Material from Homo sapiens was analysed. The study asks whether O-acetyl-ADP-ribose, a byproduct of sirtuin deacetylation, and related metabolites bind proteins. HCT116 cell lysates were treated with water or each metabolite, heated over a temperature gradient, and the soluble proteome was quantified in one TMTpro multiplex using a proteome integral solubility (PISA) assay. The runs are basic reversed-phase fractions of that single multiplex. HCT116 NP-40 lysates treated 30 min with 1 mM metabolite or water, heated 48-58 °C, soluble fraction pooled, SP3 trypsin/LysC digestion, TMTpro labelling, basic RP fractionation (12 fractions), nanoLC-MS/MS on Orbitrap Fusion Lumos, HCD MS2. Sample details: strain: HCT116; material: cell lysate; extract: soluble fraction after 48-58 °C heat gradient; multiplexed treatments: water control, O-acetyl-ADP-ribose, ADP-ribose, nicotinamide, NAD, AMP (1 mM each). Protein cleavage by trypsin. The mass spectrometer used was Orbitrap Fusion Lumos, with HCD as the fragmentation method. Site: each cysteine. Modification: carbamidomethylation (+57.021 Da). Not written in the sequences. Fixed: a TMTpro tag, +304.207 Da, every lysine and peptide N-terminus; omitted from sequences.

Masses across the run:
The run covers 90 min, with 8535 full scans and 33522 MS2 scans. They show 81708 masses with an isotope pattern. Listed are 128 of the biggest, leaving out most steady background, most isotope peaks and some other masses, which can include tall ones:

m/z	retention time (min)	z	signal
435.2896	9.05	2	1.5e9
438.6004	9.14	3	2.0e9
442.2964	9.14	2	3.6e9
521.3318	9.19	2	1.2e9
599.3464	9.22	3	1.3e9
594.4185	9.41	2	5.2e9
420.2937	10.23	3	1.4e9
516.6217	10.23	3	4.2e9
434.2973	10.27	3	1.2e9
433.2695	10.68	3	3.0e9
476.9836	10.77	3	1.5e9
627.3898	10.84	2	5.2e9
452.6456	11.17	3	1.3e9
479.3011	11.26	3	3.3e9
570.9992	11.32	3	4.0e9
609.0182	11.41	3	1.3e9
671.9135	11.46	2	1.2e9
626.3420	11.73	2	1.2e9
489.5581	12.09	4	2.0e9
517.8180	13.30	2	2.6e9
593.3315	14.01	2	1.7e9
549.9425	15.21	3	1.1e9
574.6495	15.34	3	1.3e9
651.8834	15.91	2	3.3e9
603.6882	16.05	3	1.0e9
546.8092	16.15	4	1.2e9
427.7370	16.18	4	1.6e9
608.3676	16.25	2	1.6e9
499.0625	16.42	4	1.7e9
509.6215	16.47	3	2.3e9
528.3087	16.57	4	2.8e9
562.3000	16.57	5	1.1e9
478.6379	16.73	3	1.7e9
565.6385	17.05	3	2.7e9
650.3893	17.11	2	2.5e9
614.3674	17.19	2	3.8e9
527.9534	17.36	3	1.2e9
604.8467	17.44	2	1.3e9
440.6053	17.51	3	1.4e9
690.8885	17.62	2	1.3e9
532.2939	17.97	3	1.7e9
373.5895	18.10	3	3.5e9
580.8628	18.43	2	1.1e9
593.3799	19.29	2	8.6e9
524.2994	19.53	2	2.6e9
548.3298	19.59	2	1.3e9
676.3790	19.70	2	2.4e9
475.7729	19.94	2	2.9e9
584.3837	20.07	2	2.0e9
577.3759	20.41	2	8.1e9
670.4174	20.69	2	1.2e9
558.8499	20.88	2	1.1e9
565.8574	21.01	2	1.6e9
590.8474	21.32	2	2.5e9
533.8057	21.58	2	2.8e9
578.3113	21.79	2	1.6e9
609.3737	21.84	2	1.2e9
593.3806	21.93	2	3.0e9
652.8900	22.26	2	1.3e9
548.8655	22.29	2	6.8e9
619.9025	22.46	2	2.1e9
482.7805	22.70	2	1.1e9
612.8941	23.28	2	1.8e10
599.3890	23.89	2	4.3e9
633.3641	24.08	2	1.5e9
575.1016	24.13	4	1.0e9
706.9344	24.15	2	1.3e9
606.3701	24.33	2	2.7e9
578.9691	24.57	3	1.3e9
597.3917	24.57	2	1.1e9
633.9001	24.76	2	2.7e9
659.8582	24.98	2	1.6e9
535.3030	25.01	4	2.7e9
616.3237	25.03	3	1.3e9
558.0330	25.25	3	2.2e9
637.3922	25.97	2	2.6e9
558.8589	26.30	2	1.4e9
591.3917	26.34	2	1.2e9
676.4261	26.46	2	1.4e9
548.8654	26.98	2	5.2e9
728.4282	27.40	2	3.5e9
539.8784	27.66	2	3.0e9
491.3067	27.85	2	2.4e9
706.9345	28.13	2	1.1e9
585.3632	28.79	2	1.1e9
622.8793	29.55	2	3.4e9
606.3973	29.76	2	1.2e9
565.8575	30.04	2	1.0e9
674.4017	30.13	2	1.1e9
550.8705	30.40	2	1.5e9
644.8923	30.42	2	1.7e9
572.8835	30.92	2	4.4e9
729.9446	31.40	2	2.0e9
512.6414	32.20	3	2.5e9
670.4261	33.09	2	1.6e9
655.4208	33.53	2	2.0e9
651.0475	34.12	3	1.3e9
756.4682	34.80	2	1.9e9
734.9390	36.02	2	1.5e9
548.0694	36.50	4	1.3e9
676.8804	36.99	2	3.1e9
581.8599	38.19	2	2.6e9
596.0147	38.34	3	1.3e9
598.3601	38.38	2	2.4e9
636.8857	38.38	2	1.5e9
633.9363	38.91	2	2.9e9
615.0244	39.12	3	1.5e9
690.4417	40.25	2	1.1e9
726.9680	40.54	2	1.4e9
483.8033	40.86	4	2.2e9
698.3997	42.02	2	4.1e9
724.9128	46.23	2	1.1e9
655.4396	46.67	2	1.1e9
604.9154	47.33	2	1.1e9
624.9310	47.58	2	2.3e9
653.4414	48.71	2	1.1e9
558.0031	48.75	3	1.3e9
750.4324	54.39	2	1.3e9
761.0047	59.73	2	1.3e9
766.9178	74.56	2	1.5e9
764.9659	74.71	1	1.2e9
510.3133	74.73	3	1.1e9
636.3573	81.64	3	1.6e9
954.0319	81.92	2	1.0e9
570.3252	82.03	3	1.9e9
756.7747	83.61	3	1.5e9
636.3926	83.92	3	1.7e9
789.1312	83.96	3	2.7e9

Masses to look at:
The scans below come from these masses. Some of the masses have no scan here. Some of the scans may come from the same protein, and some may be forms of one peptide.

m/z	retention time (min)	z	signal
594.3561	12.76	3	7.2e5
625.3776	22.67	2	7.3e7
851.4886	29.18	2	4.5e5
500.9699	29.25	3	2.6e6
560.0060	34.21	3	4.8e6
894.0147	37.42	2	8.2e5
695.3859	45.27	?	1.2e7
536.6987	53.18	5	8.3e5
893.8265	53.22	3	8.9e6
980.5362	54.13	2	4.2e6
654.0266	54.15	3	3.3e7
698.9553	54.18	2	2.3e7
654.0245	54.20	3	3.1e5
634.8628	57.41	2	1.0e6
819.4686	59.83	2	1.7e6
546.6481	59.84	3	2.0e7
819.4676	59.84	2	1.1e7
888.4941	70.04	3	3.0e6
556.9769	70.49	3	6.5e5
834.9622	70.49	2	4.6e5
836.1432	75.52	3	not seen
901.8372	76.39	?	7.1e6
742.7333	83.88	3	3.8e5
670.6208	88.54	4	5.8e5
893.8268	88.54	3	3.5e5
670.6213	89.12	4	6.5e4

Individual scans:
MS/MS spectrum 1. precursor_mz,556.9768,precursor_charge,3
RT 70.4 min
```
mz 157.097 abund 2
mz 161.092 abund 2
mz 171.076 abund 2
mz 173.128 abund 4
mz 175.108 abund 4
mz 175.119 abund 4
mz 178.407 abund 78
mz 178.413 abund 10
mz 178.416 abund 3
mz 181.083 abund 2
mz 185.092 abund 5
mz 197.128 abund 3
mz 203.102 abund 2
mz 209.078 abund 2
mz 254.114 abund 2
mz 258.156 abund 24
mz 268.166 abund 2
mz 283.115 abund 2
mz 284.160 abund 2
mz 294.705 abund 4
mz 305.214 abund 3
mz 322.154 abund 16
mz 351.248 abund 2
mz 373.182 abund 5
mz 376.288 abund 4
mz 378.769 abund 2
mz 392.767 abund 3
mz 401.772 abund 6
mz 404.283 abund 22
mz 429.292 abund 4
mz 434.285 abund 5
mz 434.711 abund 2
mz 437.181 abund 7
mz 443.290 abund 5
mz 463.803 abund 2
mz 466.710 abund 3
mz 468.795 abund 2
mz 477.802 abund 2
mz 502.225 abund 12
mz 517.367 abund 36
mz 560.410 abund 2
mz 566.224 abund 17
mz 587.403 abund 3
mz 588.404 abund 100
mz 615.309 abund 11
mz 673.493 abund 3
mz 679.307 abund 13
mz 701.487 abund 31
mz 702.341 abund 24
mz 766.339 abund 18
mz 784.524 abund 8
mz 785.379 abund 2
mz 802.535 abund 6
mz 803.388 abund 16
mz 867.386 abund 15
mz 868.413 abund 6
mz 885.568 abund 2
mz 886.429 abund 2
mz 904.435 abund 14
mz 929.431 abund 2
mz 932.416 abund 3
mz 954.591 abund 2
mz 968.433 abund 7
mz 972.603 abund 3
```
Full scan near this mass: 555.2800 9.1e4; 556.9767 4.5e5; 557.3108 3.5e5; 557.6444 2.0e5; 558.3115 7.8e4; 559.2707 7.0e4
Hits:
1) VLALTTSLEDM(ox)R	99%
Peak annotations:
* 175.12 = y1+
* 322.15 = y2+
* 437.18 = y3+
* 566.22 = y4+
* 679.31 = y5+
* 766.34 = y6+
* 867.39 = y7+
* 968.43 = y8+
* 404.28 = b1+
* 517.37 = b2+
* 588.40 = b3+
* 701.49 = b4+
* 802.54 = b5+
* 258.16 = y2-CH4SO+
* 373.18 = y3-CH4SO+
* 502.23 = y4-CH4SO+
* 615.31 = y5-CH4SO+
* 702.34 = y6-CH4SO+
* 803.39 = y7-CH4SO+
* 904.44 = y8-CH4SO+
* 784.52 = b5-H2O+
* 885.57 = b6-H2O+
* 972.60 = b7-H2O+
* 376.29 = a1+
* 560.41 = a3+
* 673.49 = a4+
* 175.11 = int TT-CO
* 185.09 = int TT-H2O
* 203.10 = int TT
* 305.21 = cleaved tag

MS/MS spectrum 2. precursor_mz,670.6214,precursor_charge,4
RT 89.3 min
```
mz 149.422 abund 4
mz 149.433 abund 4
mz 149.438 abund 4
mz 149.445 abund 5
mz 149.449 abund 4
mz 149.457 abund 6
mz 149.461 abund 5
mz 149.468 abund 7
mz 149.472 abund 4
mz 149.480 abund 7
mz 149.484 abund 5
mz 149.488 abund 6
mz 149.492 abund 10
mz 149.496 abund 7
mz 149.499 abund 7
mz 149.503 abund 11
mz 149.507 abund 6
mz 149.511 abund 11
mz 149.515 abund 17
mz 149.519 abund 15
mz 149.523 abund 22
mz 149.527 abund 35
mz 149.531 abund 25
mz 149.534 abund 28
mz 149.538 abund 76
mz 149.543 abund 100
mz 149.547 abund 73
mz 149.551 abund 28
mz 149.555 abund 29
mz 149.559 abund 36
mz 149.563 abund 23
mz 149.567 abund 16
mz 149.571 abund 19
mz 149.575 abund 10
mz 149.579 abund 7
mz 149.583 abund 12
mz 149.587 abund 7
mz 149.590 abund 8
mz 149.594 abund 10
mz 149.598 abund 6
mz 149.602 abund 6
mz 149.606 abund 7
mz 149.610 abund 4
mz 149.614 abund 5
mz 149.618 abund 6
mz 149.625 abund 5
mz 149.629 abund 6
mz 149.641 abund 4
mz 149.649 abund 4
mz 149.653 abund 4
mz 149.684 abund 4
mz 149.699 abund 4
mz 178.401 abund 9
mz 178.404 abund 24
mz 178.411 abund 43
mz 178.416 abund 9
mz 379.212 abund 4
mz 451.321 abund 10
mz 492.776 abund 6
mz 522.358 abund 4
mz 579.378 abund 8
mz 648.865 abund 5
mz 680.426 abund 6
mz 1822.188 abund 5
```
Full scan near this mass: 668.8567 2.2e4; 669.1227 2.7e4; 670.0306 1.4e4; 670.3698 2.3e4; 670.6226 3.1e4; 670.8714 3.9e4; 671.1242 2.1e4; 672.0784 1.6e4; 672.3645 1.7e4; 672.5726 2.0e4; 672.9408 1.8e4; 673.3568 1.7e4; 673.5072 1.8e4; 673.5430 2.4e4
Hits:
1) HSVEVQVNVM(ox)SENILTGAK	90%
Peak annotations:
* 451.32 = y1+
* 522.36 = y2+
* 579.38 = y3+
* 680.43 = y4+
* 379.21 = b4++
* 492.78 = b6++
* 648.87 = b9++

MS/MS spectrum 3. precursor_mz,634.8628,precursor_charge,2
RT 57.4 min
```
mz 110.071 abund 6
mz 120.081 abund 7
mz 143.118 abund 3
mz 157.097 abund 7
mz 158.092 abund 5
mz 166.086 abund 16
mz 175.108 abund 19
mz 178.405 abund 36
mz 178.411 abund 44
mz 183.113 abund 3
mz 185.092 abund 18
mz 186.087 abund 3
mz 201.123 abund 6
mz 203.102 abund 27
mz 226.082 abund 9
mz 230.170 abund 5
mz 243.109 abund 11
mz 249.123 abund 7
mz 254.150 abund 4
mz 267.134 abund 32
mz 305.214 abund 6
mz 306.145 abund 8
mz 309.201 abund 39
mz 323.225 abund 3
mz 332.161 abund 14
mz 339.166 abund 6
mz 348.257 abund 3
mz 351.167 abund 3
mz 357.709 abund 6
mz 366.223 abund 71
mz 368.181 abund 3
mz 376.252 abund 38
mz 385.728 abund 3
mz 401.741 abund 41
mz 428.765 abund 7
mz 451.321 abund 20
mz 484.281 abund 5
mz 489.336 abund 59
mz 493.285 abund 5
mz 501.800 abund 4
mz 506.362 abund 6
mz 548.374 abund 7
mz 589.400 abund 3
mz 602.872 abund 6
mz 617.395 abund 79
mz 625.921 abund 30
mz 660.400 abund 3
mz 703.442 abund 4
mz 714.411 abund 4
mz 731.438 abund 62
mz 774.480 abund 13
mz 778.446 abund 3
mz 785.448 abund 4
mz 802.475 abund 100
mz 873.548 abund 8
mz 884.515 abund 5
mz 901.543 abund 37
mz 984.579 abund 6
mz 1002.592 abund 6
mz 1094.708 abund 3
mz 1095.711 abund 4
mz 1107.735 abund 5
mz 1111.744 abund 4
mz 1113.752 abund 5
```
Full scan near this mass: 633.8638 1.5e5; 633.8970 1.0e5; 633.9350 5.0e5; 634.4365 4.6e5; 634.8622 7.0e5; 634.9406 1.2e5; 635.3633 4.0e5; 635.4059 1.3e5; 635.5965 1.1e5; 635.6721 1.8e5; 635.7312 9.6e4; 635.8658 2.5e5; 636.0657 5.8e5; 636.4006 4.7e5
Hits:
1) ALQNAVTTF	99%
Peak annotations:
* 166.09 = y1+
* 267.13 = y2+
* 368.18 = y3+
* 376.25 = b1+
* 489.34 = b2+
* 617.40 = b3+
* 731.44 = b4+
* 802.48 = b5+
* 901.54 = b6+
* 1002.59 = b7+
* 249.12 = y2-H2O+
* 714.41 = b4-NH3+
* 785.45 = b5-NH3+
* 884.52 = b6-NH3+
* 984.58 = b7-H2O+
* 348.26 = a1+
* 589.40 = a3+
* 703.44 = a4+
* 774.48 = a5+
* 873.55 = a6+
* 158.09 = int NA-CO
* 175.11 = int TT-CO
* 183.11 = int VT-H2O
* 185.09 = int TT-H2O
* 186.09 = int NA
* 201.12 = int VT
* 203.10 = int TT
* 243.11 = int QN
* 120.08 = imm. F
* 305.21 = cleaved tag

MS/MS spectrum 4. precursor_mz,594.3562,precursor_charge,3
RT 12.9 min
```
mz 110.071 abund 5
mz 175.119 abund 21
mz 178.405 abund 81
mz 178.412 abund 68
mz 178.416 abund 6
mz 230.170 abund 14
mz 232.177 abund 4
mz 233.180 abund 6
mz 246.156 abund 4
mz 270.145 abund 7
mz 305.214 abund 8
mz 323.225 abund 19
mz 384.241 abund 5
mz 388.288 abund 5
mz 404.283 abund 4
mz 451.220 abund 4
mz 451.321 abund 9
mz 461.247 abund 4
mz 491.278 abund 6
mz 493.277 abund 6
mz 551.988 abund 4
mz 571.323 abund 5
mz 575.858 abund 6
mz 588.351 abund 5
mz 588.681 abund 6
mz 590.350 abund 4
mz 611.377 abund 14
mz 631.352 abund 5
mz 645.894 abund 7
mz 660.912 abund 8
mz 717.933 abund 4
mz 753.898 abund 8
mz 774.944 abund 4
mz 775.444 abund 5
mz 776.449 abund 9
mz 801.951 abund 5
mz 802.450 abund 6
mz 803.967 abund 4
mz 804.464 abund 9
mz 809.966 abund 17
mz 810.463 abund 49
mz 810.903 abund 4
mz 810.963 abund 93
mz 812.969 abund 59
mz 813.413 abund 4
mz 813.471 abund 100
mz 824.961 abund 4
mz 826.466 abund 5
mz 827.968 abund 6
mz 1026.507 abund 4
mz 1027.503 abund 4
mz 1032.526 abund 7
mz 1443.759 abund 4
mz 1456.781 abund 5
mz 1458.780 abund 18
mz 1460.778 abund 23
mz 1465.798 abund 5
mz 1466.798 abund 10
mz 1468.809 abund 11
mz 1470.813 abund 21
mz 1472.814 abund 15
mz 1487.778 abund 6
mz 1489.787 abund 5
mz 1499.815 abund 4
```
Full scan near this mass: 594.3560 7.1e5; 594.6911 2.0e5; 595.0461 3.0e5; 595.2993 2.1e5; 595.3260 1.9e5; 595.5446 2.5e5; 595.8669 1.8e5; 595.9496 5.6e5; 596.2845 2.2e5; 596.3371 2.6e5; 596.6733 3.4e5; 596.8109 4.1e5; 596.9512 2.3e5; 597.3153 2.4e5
Hits:
1) GEVQKAVNTAR	90%
Peak annotations:
* 175.12 = y1+
* 246.16 = y2+
* 461.25 = y4+
* 631.35 = y6+
* 645.89 = y9++
* 491.28 = b2+
* 590.35 = b3+
* 575.86 = b5++
* 611.38 = b6++
* 660.91 = b7++
* 717.93 = b8++
* 803.97 = b10++
* 588.35 = parent-H2O+++
* 588.68 = parent-NH3+++
* 305.21 = cleaved tag

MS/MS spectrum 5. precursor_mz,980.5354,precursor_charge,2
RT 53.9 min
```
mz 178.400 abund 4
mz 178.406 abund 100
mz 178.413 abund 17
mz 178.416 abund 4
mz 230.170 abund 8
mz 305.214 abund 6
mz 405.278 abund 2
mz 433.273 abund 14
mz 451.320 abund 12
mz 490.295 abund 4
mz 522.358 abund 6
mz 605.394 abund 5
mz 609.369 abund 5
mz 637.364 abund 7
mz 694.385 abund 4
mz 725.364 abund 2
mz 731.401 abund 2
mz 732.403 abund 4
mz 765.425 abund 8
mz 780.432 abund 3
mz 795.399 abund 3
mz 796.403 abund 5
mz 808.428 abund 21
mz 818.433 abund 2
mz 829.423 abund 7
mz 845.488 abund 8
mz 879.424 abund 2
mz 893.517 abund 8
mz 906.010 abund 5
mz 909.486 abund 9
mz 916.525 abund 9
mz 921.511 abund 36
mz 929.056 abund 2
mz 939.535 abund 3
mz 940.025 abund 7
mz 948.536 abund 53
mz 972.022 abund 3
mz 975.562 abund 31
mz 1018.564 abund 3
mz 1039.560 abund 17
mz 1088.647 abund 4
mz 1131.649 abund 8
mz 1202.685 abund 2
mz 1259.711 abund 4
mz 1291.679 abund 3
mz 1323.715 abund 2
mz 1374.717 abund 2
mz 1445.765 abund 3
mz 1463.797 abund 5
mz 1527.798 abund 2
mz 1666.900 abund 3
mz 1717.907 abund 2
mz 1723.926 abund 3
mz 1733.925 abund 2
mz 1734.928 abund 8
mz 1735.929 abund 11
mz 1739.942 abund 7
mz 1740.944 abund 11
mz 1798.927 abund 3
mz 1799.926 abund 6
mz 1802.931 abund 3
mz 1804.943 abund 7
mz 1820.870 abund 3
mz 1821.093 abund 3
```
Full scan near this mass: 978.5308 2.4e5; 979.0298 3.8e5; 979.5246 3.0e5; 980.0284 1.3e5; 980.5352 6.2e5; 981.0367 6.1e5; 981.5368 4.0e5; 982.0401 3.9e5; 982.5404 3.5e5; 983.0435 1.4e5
Hits:
1) QGFGNLPICM(ox)AK	99%
Peak annotations:
* 451.32 = y1+
* 522.36 = y2+
* 829.42 = y4+
* 1039.56 = y6+
* 1323.72 = y9+
* 1527.80 = y11+
* 433.27 = b1+
* 490.30 = b2+
* 637.36 = b3+
* 694.39 = b4+
* 808.43 = b5+
* 921.51 = b6+
* 1018.56 = b7+
* 1131.65 = b8+
* 1291.68 = b9+
* 605.39 = y3-CH4SO+
* 765.43 = y4-CH4SO+
* 975.56 = y6-CH4SO+
* 1088.65 = y7-CH4SO+
* 1202.69 = y8-CH4SO+
* 1259.71 = y9-CH4SO+
* 1463.80 = y11-CH4SO+
* 1374.72 = b10-CH4SO+
* 405.28 = a1+
* 609.37 = a3+
* 780.43 = a5+
* 893.52 = a6+
* 948.54 = parent-CH4SO++
* 972.02 = parent-NH3++
* 305.21 = cleaved tag

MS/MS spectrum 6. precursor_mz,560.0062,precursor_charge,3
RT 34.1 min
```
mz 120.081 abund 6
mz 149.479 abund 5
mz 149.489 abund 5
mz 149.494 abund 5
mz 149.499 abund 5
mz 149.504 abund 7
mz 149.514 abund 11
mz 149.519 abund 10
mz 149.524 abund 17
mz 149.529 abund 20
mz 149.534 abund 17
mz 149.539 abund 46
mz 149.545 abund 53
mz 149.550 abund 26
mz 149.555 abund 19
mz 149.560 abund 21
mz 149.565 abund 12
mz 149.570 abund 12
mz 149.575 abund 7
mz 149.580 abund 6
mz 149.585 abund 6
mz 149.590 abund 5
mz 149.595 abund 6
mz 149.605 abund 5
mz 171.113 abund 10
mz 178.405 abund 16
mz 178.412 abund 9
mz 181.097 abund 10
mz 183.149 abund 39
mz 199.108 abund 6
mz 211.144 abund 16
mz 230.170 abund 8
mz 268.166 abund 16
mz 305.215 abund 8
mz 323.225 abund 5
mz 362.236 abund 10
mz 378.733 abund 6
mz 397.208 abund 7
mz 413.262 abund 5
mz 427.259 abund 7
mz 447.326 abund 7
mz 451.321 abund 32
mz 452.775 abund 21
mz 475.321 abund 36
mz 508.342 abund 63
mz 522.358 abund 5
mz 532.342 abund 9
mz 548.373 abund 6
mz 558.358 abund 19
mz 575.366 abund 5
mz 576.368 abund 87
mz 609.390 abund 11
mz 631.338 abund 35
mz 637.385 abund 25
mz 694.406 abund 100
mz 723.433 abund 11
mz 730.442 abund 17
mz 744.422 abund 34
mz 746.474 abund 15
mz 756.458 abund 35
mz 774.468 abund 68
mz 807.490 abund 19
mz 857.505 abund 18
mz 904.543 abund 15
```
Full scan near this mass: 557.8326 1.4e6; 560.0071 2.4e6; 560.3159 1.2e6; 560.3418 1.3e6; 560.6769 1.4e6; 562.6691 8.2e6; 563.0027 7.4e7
Hits:
1) GITPTPLGEGK	99%
Peak annotations:
* 451.32 = y1+
* 508.34 = y2+
* 637.39 = y3+
* 694.41 = y4+
* 807.49 = y5+
* 904.54 = y6+
* 452.78 = y6++
* 362.24 = b1+
* 475.32 = b2+
* 576.37 = b3+
* 774.47 = b5+
* 558.36 = b3-H2O+
* 756.46 = b5-H2O+
* 447.33 = a2+
* 548.37 = a3+
* 746.47 = a5+
* 171.11 = int LG
* 181.10 = int TP-H2O
* 183.15 = int PL-CO
* 199.11 = int TP
* 211.14 = int PL
* 268.17 = int PLG
* 397.21 = int TPTP
* 305.22 = cleaved tag

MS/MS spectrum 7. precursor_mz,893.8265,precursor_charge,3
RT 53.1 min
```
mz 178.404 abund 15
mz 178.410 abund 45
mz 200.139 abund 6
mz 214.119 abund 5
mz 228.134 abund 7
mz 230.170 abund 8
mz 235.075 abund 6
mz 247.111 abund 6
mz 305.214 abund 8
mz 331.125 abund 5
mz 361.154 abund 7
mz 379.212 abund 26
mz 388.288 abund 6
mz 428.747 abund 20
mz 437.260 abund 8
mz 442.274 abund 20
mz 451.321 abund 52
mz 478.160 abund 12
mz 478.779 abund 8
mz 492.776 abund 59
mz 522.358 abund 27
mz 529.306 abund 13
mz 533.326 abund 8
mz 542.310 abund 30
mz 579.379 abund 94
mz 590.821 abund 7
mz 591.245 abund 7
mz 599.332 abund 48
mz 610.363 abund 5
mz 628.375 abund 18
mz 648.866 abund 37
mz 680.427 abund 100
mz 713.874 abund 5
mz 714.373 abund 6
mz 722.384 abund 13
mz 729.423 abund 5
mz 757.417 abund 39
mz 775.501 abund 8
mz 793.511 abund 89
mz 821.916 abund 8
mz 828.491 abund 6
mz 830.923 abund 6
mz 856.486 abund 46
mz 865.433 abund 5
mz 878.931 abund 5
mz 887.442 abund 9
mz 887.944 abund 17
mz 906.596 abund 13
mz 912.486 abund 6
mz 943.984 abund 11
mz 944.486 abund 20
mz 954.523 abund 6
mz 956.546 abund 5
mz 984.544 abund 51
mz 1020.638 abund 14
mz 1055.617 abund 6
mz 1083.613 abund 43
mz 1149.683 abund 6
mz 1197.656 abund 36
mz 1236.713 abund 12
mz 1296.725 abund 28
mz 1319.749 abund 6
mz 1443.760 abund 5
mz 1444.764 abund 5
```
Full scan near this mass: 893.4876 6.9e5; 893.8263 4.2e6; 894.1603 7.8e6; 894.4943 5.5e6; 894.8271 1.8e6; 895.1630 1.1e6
The same neutral mass as scan 2, in a different charge state, but 36 min earlier. Recurring here: that scan's b4++, b6++, b9++, y1+, y2+, y3+ and y4+.
Hits:
1) HSVEVQVNVM(ox)SENILTGAK	99%
Peak annotations:
* 451.32 = y1+
* 522.36 = y2+
* 579.38 = y3+
* 680.43 = y4+
* 793.51 = y5+
* 906.60 = y6+
* 1020.64 = y7+
* 1149.68 = y8+
* 1236.71 = y9+
* 442.27 = b1+
* 529.31 = b2+
* 628.38 = b3+
* 757.42 = b4+
* 379.21 = b4++
* 856.49 = b5+
* 428.75 = b5++
* 984.54 = b6+
* 492.78 = b6++
* 1083.61 = b7+
* 542.31 = b7++
* 1197.66 = b8+
* 599.33 = b8++
* 1296.73 = b9+
* 648.87 = b9++
* 1443.76 = b10+
* 722.38 = b10++
* 887.44 = b13++
* 943.98 = b14++
* 775.50 = y5-H2O+
* 1319.75 = y10-CH4SO+
* 610.36 = b3-H2O+
* 590.82 = b8-NH3++
* 713.87 = b10-NH3++
* 878.93 = b13-NH3++
* 729.42 = a4+
* 828.49 = a5+
* 956.55 = a6+
* 1055.62 = a7+
* 200.14 = int VQ-CO
* 214.12 = int VN
* 228.13 = int VQ
* 235.08 = int M(ox)S
* 247.11 = int VM(ox)
* 331.13 = int SEN
* 361.15 = int NVM(ox)
* 478.16 = int M(ox)SEN
* 305.21 = cleaved tag
* 714.37 = b10-NH3++ 13C
* 887.94 = b13++ 13C
* 944.49 = b14++ 13C
* 1444.76 = b10+ 13C

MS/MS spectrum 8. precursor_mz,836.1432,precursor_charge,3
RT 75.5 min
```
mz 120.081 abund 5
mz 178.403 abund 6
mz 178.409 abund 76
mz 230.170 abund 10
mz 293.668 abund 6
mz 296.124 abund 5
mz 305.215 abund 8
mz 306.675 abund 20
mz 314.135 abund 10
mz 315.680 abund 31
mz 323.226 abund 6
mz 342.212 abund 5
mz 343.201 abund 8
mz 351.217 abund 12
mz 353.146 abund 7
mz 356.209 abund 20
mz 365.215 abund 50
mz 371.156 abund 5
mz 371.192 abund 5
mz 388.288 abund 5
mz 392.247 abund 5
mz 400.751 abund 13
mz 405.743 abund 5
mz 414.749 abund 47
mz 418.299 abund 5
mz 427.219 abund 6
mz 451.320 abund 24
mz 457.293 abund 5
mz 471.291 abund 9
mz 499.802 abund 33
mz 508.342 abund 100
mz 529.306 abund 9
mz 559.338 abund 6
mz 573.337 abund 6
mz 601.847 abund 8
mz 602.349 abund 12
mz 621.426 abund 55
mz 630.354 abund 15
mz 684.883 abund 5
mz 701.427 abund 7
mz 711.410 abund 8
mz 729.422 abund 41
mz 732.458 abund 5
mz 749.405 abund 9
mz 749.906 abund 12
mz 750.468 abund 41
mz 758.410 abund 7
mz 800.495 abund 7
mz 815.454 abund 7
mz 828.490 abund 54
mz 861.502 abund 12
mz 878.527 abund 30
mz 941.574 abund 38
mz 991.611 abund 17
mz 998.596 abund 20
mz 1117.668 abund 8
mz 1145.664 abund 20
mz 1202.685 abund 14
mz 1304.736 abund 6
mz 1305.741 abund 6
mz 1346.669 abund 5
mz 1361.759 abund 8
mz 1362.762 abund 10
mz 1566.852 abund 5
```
Hits:
1) SHTVVIGFGPSELQELGK	99%
Peak annotations:
* 451.32 = y1+
* 508.34 = y2+
* 621.43 = y3+
* 750.47 = y4+
* 878.53 = y5+
* 991.61 = y6+
* 1304.74 = y9+
* 1361.76 = y10+
* 392.25 = b1+
* 529.31 = b2+
* 630.35 = b3+
* 315.68 = b3++
* 729.42 = b4+
* 365.22 = b4++
* 828.49 = b5+
* 414.75 = b5++
* 941.57 = b6+
* 471.29 = b6++
* 998.60 = b7+
* 499.80 = b7++
* 1145.66 = b8+
* 573.34 = b8++
* 1202.69 = b9+
* 601.85 = b9++
* 758.41 = b12++
* 732.46 = y4-H2O+
* 861.50 = y5-NH3+
* 306.68 = b3-H2O++
* 711.41 = b4-H2O+
* 356.21 = b4-H2O++
* 405.74 = b5-H2O++
* 684.88 = b11-H2O++
* 749.41 = b12-H2O++
* 701.43 = a4+
* 800.50 = a5+
* 1117.67 = a8+
* 296.12 = int PSE-H2O
* 314.14 = int PSE
* 371.16 = int GPSE
* 371.19 = int ELQ
* 427.22 = int PSEL
* 120.08 = imm. F
* 305.22 = cleaved tag
* 749.91 = b12-H2O++ 13C
* 1305.74 = y9+ 13C
* 1362.76 = y10+ 13C

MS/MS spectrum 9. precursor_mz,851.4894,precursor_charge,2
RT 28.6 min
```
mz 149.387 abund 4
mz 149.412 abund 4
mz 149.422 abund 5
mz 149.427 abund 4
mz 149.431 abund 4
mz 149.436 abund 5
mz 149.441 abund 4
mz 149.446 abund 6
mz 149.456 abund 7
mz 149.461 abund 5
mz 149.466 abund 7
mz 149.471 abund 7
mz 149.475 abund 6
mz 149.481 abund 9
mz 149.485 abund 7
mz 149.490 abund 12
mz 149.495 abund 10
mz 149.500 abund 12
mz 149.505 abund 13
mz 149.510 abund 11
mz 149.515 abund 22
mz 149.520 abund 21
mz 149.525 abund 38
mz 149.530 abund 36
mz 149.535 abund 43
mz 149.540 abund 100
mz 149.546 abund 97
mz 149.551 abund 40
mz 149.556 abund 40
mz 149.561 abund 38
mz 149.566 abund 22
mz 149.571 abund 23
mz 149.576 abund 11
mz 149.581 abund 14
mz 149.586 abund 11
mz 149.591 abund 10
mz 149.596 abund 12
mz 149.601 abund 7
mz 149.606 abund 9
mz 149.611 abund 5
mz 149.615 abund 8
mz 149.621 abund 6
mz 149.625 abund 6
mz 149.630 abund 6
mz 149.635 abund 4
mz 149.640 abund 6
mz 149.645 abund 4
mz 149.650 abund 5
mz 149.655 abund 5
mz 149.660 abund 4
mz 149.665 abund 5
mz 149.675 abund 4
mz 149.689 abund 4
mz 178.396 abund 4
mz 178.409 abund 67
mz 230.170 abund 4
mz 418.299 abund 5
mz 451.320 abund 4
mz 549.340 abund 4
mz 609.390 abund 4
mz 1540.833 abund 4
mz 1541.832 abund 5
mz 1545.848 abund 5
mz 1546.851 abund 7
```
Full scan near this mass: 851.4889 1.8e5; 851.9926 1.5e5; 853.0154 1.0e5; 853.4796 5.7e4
Hits: no peptide assigned

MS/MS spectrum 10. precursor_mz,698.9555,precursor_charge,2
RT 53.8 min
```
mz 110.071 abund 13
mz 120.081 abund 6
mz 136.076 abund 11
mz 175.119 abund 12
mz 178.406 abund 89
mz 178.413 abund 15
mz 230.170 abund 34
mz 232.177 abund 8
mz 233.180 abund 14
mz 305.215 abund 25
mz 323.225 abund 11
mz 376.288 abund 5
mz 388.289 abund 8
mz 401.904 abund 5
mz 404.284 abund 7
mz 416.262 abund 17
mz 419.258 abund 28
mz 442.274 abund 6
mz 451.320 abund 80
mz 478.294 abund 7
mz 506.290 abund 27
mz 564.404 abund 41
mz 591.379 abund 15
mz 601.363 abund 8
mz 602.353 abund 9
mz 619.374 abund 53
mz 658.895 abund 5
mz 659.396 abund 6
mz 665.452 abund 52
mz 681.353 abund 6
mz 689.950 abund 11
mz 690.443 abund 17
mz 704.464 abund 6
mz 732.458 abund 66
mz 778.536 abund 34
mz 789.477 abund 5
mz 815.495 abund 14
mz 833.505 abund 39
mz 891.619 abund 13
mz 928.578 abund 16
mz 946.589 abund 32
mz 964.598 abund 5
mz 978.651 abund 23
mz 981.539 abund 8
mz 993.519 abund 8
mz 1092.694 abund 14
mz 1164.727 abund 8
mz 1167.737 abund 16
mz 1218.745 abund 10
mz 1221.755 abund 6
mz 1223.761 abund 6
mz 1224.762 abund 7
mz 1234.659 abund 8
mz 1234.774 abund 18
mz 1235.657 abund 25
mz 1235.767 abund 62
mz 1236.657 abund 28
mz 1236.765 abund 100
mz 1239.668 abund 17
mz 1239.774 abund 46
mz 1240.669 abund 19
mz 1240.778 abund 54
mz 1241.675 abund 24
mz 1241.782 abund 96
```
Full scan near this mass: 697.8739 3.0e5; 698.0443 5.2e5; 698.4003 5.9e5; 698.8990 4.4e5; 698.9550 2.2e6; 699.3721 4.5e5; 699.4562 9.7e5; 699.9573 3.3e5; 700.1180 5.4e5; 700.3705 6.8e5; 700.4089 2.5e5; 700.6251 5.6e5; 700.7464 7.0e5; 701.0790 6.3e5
Hits:
1) NSLLTIK	50%
2) NSLLTLK	50%
Peak annotations, taking the likeliest candidate:
* 451.32 = y1+
* 564.40 = y2+
* 665.45 = y3+
* 778.54 = y4+
* 891.62 = y5+
* 978.65 = y6+
* 419.26 = b1+
* 506.29 = b2+
* 619.37 = b3+
* 732.46 = b4+
* 833.51 = b5+
* 946.59 = b6+
* 601.36 = b3-H2O+
* 602.35 = b3-NH3+
* 815.50 = b5-H2O+
* 928.58 = b6-H2O+
* 478.29 = a2+
* 591.38 = a3+
* 704.46 = a4+
* 689.95 = parent-H2O++
* 690.44 = parent-NH3++
* 305.22 = cleaved tag

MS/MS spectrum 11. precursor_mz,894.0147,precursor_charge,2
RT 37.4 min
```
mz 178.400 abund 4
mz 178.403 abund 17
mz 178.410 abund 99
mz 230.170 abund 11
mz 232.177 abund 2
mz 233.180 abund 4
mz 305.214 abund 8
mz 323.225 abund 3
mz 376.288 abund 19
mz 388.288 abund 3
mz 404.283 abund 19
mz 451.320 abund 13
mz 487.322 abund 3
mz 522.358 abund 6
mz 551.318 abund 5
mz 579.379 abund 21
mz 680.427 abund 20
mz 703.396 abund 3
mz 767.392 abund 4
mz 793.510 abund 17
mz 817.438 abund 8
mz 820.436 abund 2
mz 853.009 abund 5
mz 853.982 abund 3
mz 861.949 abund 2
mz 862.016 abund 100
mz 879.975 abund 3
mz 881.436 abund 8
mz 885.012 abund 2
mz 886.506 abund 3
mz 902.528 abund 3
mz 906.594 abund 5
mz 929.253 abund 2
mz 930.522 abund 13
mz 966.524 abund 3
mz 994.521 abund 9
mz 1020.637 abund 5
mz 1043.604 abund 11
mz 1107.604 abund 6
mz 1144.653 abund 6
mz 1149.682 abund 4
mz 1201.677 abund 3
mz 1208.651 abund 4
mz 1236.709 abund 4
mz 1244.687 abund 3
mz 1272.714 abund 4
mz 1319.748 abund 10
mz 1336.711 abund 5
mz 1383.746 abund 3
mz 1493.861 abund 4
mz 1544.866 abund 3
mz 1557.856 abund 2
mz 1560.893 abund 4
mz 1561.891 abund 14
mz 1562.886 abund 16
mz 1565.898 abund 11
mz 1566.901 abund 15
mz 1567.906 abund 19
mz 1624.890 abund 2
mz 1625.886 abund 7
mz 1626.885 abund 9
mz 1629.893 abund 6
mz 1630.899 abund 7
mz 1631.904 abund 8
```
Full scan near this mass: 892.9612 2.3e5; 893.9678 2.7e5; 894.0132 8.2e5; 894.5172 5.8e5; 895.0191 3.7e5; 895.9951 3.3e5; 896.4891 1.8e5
Compared with scan 2, this peptide measures about 892.44 Da lighter. Recurring here: scan 2's y1+, y2+, y3+ and y4+.
Hits:
1) VM(ox)SENILTGAK	99%
Peak annotations:
* 451.32 = y1+
* 522.36 = y2+
* 579.38 = y3+
* 680.43 = y4+
* 793.51 = y5+
* 906.59 = y6+
* 1020.64 = y7+
* 1149.68 = y8+
* 1236.71 = y9+
* 1383.75 = y10+
* 404.28 = b1+
* 551.32 = b2+
* 767.39 = b4+
* 881.44 = b5+
* 994.52 = b6+
* 1107.60 = b7+
* 1208.65 = b8+
* 1336.71 = b10+
* 1319.75 = y10-CH4SO+
* 487.32 = b2-CH4SO+
* 703.40 = b4-CH4SO+
* 817.44 = b5-CH4SO+
* 930.52 = b6-CH4SO+
* 1043.60 = b7-CH4SO+
* 1144.65 = b8-CH4SO+
* 1201.68 = b9-CH4SO+
* 1272.71 = b10-CH4SO+
* 376.29 = a1+
* 966.52 = a6+
* 862.02 = parent-CH4SO++
* 885.01 = parent-H2O++
* 305.21 = cleaved tag

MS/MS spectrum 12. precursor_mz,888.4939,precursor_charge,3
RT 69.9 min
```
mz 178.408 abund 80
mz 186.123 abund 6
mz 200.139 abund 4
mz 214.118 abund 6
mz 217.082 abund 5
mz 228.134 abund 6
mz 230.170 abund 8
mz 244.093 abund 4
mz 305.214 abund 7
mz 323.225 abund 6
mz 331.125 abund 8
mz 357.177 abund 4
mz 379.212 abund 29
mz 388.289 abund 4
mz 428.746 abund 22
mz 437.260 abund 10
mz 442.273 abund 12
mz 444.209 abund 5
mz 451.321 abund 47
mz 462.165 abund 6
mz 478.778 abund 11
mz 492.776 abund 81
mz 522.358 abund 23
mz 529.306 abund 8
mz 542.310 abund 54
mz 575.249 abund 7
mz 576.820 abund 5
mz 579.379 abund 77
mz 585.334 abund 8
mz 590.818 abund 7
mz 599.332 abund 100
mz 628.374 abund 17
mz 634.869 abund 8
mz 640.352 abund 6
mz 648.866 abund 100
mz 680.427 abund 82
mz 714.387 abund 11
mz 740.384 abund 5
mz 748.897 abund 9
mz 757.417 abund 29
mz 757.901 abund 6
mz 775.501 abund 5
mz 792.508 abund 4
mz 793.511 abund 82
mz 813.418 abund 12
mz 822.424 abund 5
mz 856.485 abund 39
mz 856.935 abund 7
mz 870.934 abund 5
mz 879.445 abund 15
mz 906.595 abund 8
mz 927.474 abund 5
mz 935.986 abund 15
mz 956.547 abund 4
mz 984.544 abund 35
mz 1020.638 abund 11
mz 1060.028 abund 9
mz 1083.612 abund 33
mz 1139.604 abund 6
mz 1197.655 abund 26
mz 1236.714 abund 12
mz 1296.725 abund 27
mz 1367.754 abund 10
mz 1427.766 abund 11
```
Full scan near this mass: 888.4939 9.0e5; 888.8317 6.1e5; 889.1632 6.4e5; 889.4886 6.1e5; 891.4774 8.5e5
Relative to scan 2, this peptide measures about 16.00 Da lighter. The peaks in common include scan 2's b4++, b6++, b9++, y1+, y2+, y3+ and y4+.
Hits:
1) HSVEVQVNVMSENILTGAK	99%
Peak annotations:
* 451.32 = y1+
* 522.36 = y2+
* 579.38 = y3+
* 680.43 = y4+
* 793.51 = y5+
* 906.60 = y6+
* 1020.64 = y7+
* 1236.71 = y9+
* 1367.75 = y10+
* 442.27 = b1+
* 529.31 = b2+
* 628.37 = b3+
* 757.42 = b4+
* 379.21 = b4++
* 856.49 = b5+
* 428.75 = b5++
* 984.54 = b6+
* 492.78 = b6++
* 1083.61 = b7+
* 542.31 = b7++
* 1197.66 = b8+
* 599.33 = b8++
* 1296.73 = b9+
* 648.87 = b9++
* 1427.77 = b10+
* 714.39 = b10++
* 757.90 = b11++
* 822.42 = b12++
* 879.45 = b13++
* 935.99 = b14++
* 775.50 = y5-H2O+
* 590.82 = b8-NH3++
* 640.35 = b9-NH3++
* 748.90 = b11-H2O++
* 813.42 = b12-H2O++
* 870.93 = b13-NH3++
* 927.47 = b14-NH3++
* 956.55 = a6+
* 186.12 = int VN-CO
* 200.14 = int VQ-CO
* 214.12 = int VN
* 217.08 = int SE
* 228.13 = int VQ
* 244.09 = int EN
* 331.13 = int SEN
* 357.18 = int EVQ
* 444.21 = int SENI
* 462.17 = int MSEN
* 305.21 = cleaved tag

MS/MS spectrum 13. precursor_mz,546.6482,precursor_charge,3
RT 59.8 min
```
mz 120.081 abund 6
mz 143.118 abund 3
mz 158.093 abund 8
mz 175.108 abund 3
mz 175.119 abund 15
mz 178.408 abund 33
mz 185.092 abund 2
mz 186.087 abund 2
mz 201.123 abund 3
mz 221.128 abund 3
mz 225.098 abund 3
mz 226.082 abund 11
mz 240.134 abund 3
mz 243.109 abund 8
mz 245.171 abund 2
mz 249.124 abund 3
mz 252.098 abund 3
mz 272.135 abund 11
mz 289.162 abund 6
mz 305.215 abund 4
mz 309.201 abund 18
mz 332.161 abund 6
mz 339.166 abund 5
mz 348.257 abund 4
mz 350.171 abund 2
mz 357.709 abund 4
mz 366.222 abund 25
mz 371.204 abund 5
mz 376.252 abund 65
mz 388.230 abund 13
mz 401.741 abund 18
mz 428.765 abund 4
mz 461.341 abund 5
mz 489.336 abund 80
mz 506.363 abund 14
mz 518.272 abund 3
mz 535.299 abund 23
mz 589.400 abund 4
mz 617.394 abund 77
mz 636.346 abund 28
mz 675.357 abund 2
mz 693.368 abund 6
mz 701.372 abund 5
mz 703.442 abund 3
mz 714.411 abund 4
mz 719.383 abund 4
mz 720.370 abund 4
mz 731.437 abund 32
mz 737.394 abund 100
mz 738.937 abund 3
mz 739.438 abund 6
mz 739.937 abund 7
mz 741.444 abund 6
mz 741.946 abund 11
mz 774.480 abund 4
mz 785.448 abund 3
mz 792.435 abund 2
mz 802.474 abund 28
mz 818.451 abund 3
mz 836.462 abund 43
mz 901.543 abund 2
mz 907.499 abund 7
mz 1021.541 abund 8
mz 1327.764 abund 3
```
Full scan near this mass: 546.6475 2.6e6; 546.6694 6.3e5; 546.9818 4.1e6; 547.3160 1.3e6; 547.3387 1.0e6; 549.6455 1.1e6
Against scan 3, this peptide measures about 369.21 Da heavier. The peaks in common include that scan's b1+, b2+, b3+, b4+, b5+ and b6+. Moved by the same mass: that scan's y1+ to 535.30 (y4+ here), y2+ to 636.35 (y5+ here), y3+ to 737.39 (y6+ here).
Hits:
1) ALQNAVTTFVNR	99%
Peak annotations:
* 175.12 = y1+
* 289.16 = y2+
* 388.23 = y3+
* 535.30 = y4+
* 636.35 = y5+
* 737.39 = y6+
* 836.46 = y7+
* 907.50 = y8+
* 1021.54 = y9+
* 376.25 = b1+
* 489.34 = b2+
* 617.39 = b3+
* 731.44 = b4+
* 802.47 = b5+
* 901.54 = b6+
* 158.09 = y1-NH3+
* 272.14 = y2-NH3+
* 371.20 = y3-NH3+
* 518.27 = y4-NH3+
* 719.38 = y6-H2O+
* 720.37 = y6-NH3+
* 818.45 = y7-H2O+
* 714.41 = b4-NH3+
* 785.45 = b5-NH3+
* 348.26 = a1+
* 461.34 = a2+
* 589.40 = a3+
* 703.44 = a4+
* 774.48 = a5+
* 186.09 = int NA
* 201.12 = int VT
* 221.13 = int TF-CO
* 243.11 = int QN
* 249.12 = int TF
* 332.16 = int TTF-H2O
* 350.17 = int TTF
* 120.08 = imm. F
* 305.22 = cleaved tag

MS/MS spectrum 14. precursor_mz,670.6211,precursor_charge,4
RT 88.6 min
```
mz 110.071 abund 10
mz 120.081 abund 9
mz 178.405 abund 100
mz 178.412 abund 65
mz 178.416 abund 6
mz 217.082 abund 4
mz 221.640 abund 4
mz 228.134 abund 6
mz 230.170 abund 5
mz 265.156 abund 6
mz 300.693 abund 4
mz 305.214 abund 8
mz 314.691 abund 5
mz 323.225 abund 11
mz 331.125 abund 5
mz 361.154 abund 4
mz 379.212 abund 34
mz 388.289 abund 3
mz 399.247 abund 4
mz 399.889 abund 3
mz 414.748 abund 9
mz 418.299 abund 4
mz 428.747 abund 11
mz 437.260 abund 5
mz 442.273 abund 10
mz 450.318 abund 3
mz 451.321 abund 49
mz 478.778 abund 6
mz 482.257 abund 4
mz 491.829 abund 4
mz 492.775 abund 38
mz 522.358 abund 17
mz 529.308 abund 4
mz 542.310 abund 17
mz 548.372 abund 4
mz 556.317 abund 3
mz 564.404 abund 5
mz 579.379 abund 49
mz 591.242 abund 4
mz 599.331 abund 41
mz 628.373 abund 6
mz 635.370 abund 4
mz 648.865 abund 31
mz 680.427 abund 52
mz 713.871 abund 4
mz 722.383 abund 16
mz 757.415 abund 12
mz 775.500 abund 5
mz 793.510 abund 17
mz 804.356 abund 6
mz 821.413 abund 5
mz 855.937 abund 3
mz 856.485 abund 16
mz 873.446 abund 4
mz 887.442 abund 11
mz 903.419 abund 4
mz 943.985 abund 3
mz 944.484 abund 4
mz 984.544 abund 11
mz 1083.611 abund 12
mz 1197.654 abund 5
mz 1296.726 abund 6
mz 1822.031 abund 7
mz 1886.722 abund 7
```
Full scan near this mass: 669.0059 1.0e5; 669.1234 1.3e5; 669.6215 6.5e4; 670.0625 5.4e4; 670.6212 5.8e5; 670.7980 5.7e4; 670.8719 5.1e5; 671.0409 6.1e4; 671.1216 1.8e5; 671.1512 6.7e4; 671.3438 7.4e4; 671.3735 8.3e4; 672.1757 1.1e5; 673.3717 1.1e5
The same precursor as scan 2. The peaks in common include that scan's b4++, b6++, b9++, y1+, y2+, y3+ and y4+.
Hits:
1) HSVEVQVNVM(ox)SENILTGAK	99%
Peak annotations:
* 451.32 = y1+
* 522.36 = y2+
* 579.38 = y3+
* 680.43 = y4+
* 793.51 = y5+
* 442.27 = b1+
* 221.64 = b1++
* 529.31 = b2+
* 265.16 = b2++
* 628.37 = b3+
* 314.69 = b3++
* 757.42 = b4+
* 379.21 = b4++
* 856.49 = b5+
* 428.75 = b5++
* 984.54 = b6+
* 492.78 = b6++
* 1083.61 = b7+
* 542.31 = b7++
* 1197.65 = b8+
* 599.33 = b8++
* 1296.73 = b9+
* 648.87 = b9++
* 722.38 = b10++
* 887.44 = b13++
* 943.99 = b14++
* 775.50 = y5-H2O+
* 713.87 = b10-NH3++
* 821.41 = b12-H2O++
* 217.08 = int SE
* 228.13 = int VQ
* 331.13 = int SEN
* 361.15 = int NVM(ox)
* 110.07 = imm. H
* 305.21 = cleaved tag
* 944.48 = b14++ 13C

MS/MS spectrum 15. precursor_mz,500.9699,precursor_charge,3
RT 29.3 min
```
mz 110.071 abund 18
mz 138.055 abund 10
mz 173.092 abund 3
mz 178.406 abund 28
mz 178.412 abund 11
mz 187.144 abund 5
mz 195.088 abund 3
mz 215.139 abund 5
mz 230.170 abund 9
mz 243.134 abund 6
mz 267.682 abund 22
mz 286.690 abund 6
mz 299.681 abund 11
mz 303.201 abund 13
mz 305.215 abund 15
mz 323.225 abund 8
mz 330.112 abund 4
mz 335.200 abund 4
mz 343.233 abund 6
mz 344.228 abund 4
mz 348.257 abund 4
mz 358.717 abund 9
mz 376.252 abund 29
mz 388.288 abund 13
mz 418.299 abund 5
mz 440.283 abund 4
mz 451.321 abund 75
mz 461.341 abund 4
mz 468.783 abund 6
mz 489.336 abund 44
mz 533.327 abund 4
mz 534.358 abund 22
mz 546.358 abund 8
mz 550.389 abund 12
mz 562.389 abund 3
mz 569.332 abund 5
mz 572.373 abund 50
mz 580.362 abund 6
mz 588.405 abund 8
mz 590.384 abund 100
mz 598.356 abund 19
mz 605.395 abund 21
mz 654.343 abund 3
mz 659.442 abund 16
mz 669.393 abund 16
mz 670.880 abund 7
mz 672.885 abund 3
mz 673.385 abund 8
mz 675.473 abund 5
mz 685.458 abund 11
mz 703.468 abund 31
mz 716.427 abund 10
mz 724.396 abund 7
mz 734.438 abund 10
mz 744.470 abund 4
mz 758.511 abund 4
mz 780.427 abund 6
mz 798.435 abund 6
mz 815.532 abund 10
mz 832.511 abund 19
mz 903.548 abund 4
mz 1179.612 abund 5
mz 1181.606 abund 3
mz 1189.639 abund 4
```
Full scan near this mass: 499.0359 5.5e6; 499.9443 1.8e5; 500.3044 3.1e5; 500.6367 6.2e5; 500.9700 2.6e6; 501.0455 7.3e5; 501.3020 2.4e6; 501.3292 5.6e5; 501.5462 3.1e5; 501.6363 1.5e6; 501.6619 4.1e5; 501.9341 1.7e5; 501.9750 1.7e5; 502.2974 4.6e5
Hits:
1) IDLSVAM(ox)K	95%
Peak annotations:
* 451.32 = y1+
* 598.36 = y2+
* 299.68 = y2++
* 669.39 = y3+
* 335.20 = y3++
* 418.30 = b1+
* 533.33 = b2+
* 832.51 = b5+
* 903.55 = b6+
* 534.36 = y2-CH4SO+
* 267.68 = y2-CH4SO++
* 605.40 = y3-CH4SO+
* 303.20 = y3-CH4SO++
* 305.22 = cleaved tag

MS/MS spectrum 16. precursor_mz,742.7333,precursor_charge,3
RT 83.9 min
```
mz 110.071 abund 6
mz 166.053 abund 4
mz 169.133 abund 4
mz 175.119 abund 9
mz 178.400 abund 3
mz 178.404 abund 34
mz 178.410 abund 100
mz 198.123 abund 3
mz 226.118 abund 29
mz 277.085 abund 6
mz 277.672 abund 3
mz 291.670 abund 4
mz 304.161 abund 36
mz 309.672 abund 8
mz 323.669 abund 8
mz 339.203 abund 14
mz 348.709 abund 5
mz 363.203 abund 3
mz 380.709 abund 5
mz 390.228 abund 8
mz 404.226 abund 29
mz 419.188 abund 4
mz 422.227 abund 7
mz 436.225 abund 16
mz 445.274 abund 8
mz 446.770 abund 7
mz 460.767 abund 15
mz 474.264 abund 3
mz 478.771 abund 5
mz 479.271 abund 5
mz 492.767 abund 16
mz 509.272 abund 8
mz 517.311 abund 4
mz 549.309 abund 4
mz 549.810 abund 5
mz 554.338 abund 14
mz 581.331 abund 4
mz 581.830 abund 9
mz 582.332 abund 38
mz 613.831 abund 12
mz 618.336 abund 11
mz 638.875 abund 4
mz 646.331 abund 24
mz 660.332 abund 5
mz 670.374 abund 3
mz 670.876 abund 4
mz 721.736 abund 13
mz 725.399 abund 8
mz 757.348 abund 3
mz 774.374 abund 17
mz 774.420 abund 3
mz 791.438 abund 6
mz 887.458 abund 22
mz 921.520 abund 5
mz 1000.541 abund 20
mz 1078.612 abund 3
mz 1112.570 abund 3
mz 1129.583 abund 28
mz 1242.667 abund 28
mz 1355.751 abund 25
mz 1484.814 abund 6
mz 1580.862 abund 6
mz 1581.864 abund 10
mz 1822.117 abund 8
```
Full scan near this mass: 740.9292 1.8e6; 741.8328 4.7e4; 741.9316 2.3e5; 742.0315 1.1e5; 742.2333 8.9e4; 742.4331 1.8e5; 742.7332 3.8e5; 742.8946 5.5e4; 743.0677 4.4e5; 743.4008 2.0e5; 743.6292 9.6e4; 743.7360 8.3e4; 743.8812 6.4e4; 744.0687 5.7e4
Hits:
1) GM(ox)HPQLLELLNQLDER	99%
Peak annotations:
* 175.12 = y1+
* 304.16 = y2+
* 419.19 = y3+
* 660.33 = y5+
* 774.37 = y6+
* 887.46 = y7+
* 1000.54 = y8+
* 1129.58 = y9+
* 1242.67 = y10+
* 1355.75 = y11+
* 1580.86 = y13+
* 509.27 = b2+
* 646.33 = b3+
* 323.67 = b3++
* 436.23 = b5++
* 492.77 = b6++
* 549.31 = b7++
* 613.83 = b8++
* 670.37 = b9++
* 757.35 = y6-NH3+
* 445.27 = b2-CH4SO+
* 582.33 = b3-CH4SO+
* 618.34 = a3+
* 198.12 = int PQ-CO
* 226.12 = int PQ
* 339.20 = int PQL
* 581.33 = int PQLLE
* 110.07 = imm. H
* 549.81 = b7++ 13C
* 670.88 = b9++ 13C
* 1581.86 = y13+ 13C

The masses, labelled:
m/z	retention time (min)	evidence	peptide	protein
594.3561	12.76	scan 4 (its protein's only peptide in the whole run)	GEVQKAVNTAR	STX10 (rests on one peptide)
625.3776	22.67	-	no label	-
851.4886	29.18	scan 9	no label	-
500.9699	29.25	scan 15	IDLSVAM(ox)K	TTN
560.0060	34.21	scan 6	GITPTPLGEGK	MTHFD1 (or a close relative)
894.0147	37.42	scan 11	VM(ox)SENILTGAK	ACOT7
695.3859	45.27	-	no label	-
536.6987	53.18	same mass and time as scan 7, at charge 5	HSVEVQVNVM(ox)SENILTGAK	ACOT7
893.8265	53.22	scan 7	HSVEVQVNVM(ox)SENILTGAK	ACOT7
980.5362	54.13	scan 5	QGFGNLPICM(ox)AK	MTHFD1 (or a close relative)
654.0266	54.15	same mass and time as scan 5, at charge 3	QGFGNLPICM(ox)AK	MTHFD1 (or a close relative)
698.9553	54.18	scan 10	NSLLTIK (I or L uncertain)	TTN (or a close relative)
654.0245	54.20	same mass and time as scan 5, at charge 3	QGFGNLPICM(ox)AK	MTHFD1 (or a close relative)
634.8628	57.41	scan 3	ALQNAVTTF	HGS
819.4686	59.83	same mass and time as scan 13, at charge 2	ALQNAVTTFVNR	HGS
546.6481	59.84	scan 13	ALQNAVTTFVNR	HGS
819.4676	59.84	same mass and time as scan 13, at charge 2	ALQNAVTTFVNR	HGS
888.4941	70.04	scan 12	HSVEVQVNVMSENILTGAK	ACOT7
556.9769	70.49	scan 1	VLALTTSLEDM(ox)R	MTHFD1
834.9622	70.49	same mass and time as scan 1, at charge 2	VLALTTSLEDM(ox)R	MTHFD1
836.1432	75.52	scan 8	SHTVVIGFGPSELQELGK	KNL1
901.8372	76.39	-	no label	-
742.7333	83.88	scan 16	GM(ox)HPQLLELLNQLDER	HGS
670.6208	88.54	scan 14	HSVEVQVNVM(ox)SENILTGAK	ACOT7
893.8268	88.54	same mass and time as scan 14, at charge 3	HSVEVQVNVM(ox)SENILTGAK	ACOT7
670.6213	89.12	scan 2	HSVEVQVNVM(ox)SENILTGAK	ACOT7

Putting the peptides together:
- Scans 1, 5 and 6: 3 peptides of C-1-tetrahydrofolate synthase, cytoplasmic (MTHFD1, P11586). These scans cover residues 376-386, 572-583 and 855-866 of its 935 residues. 2 of the peptides could also come from a close relative.
- Scans 2, 7, 11, 12 and 14: 2 peptides of Cytosolic acyl coenzyme A thioester hydrolase (ACOT7, O00154). These scans cover residues 134-152 of its 380 residues.
- Scans 3, 13 and 16: 3 peptides of Hepatocyte growth factor-regulated tyrosine kinase substrate (HGS, O14964). These scans cover residues 411-422 and 448-463 of its 777 residues.
- Scans 10 and 15: 2 peptides of Titin (TTN, Q8WZ42). These scans cover residues 20222-20229 and 23129-23135 of its 34350 residues. 1 of the peptides could also come from a close relative.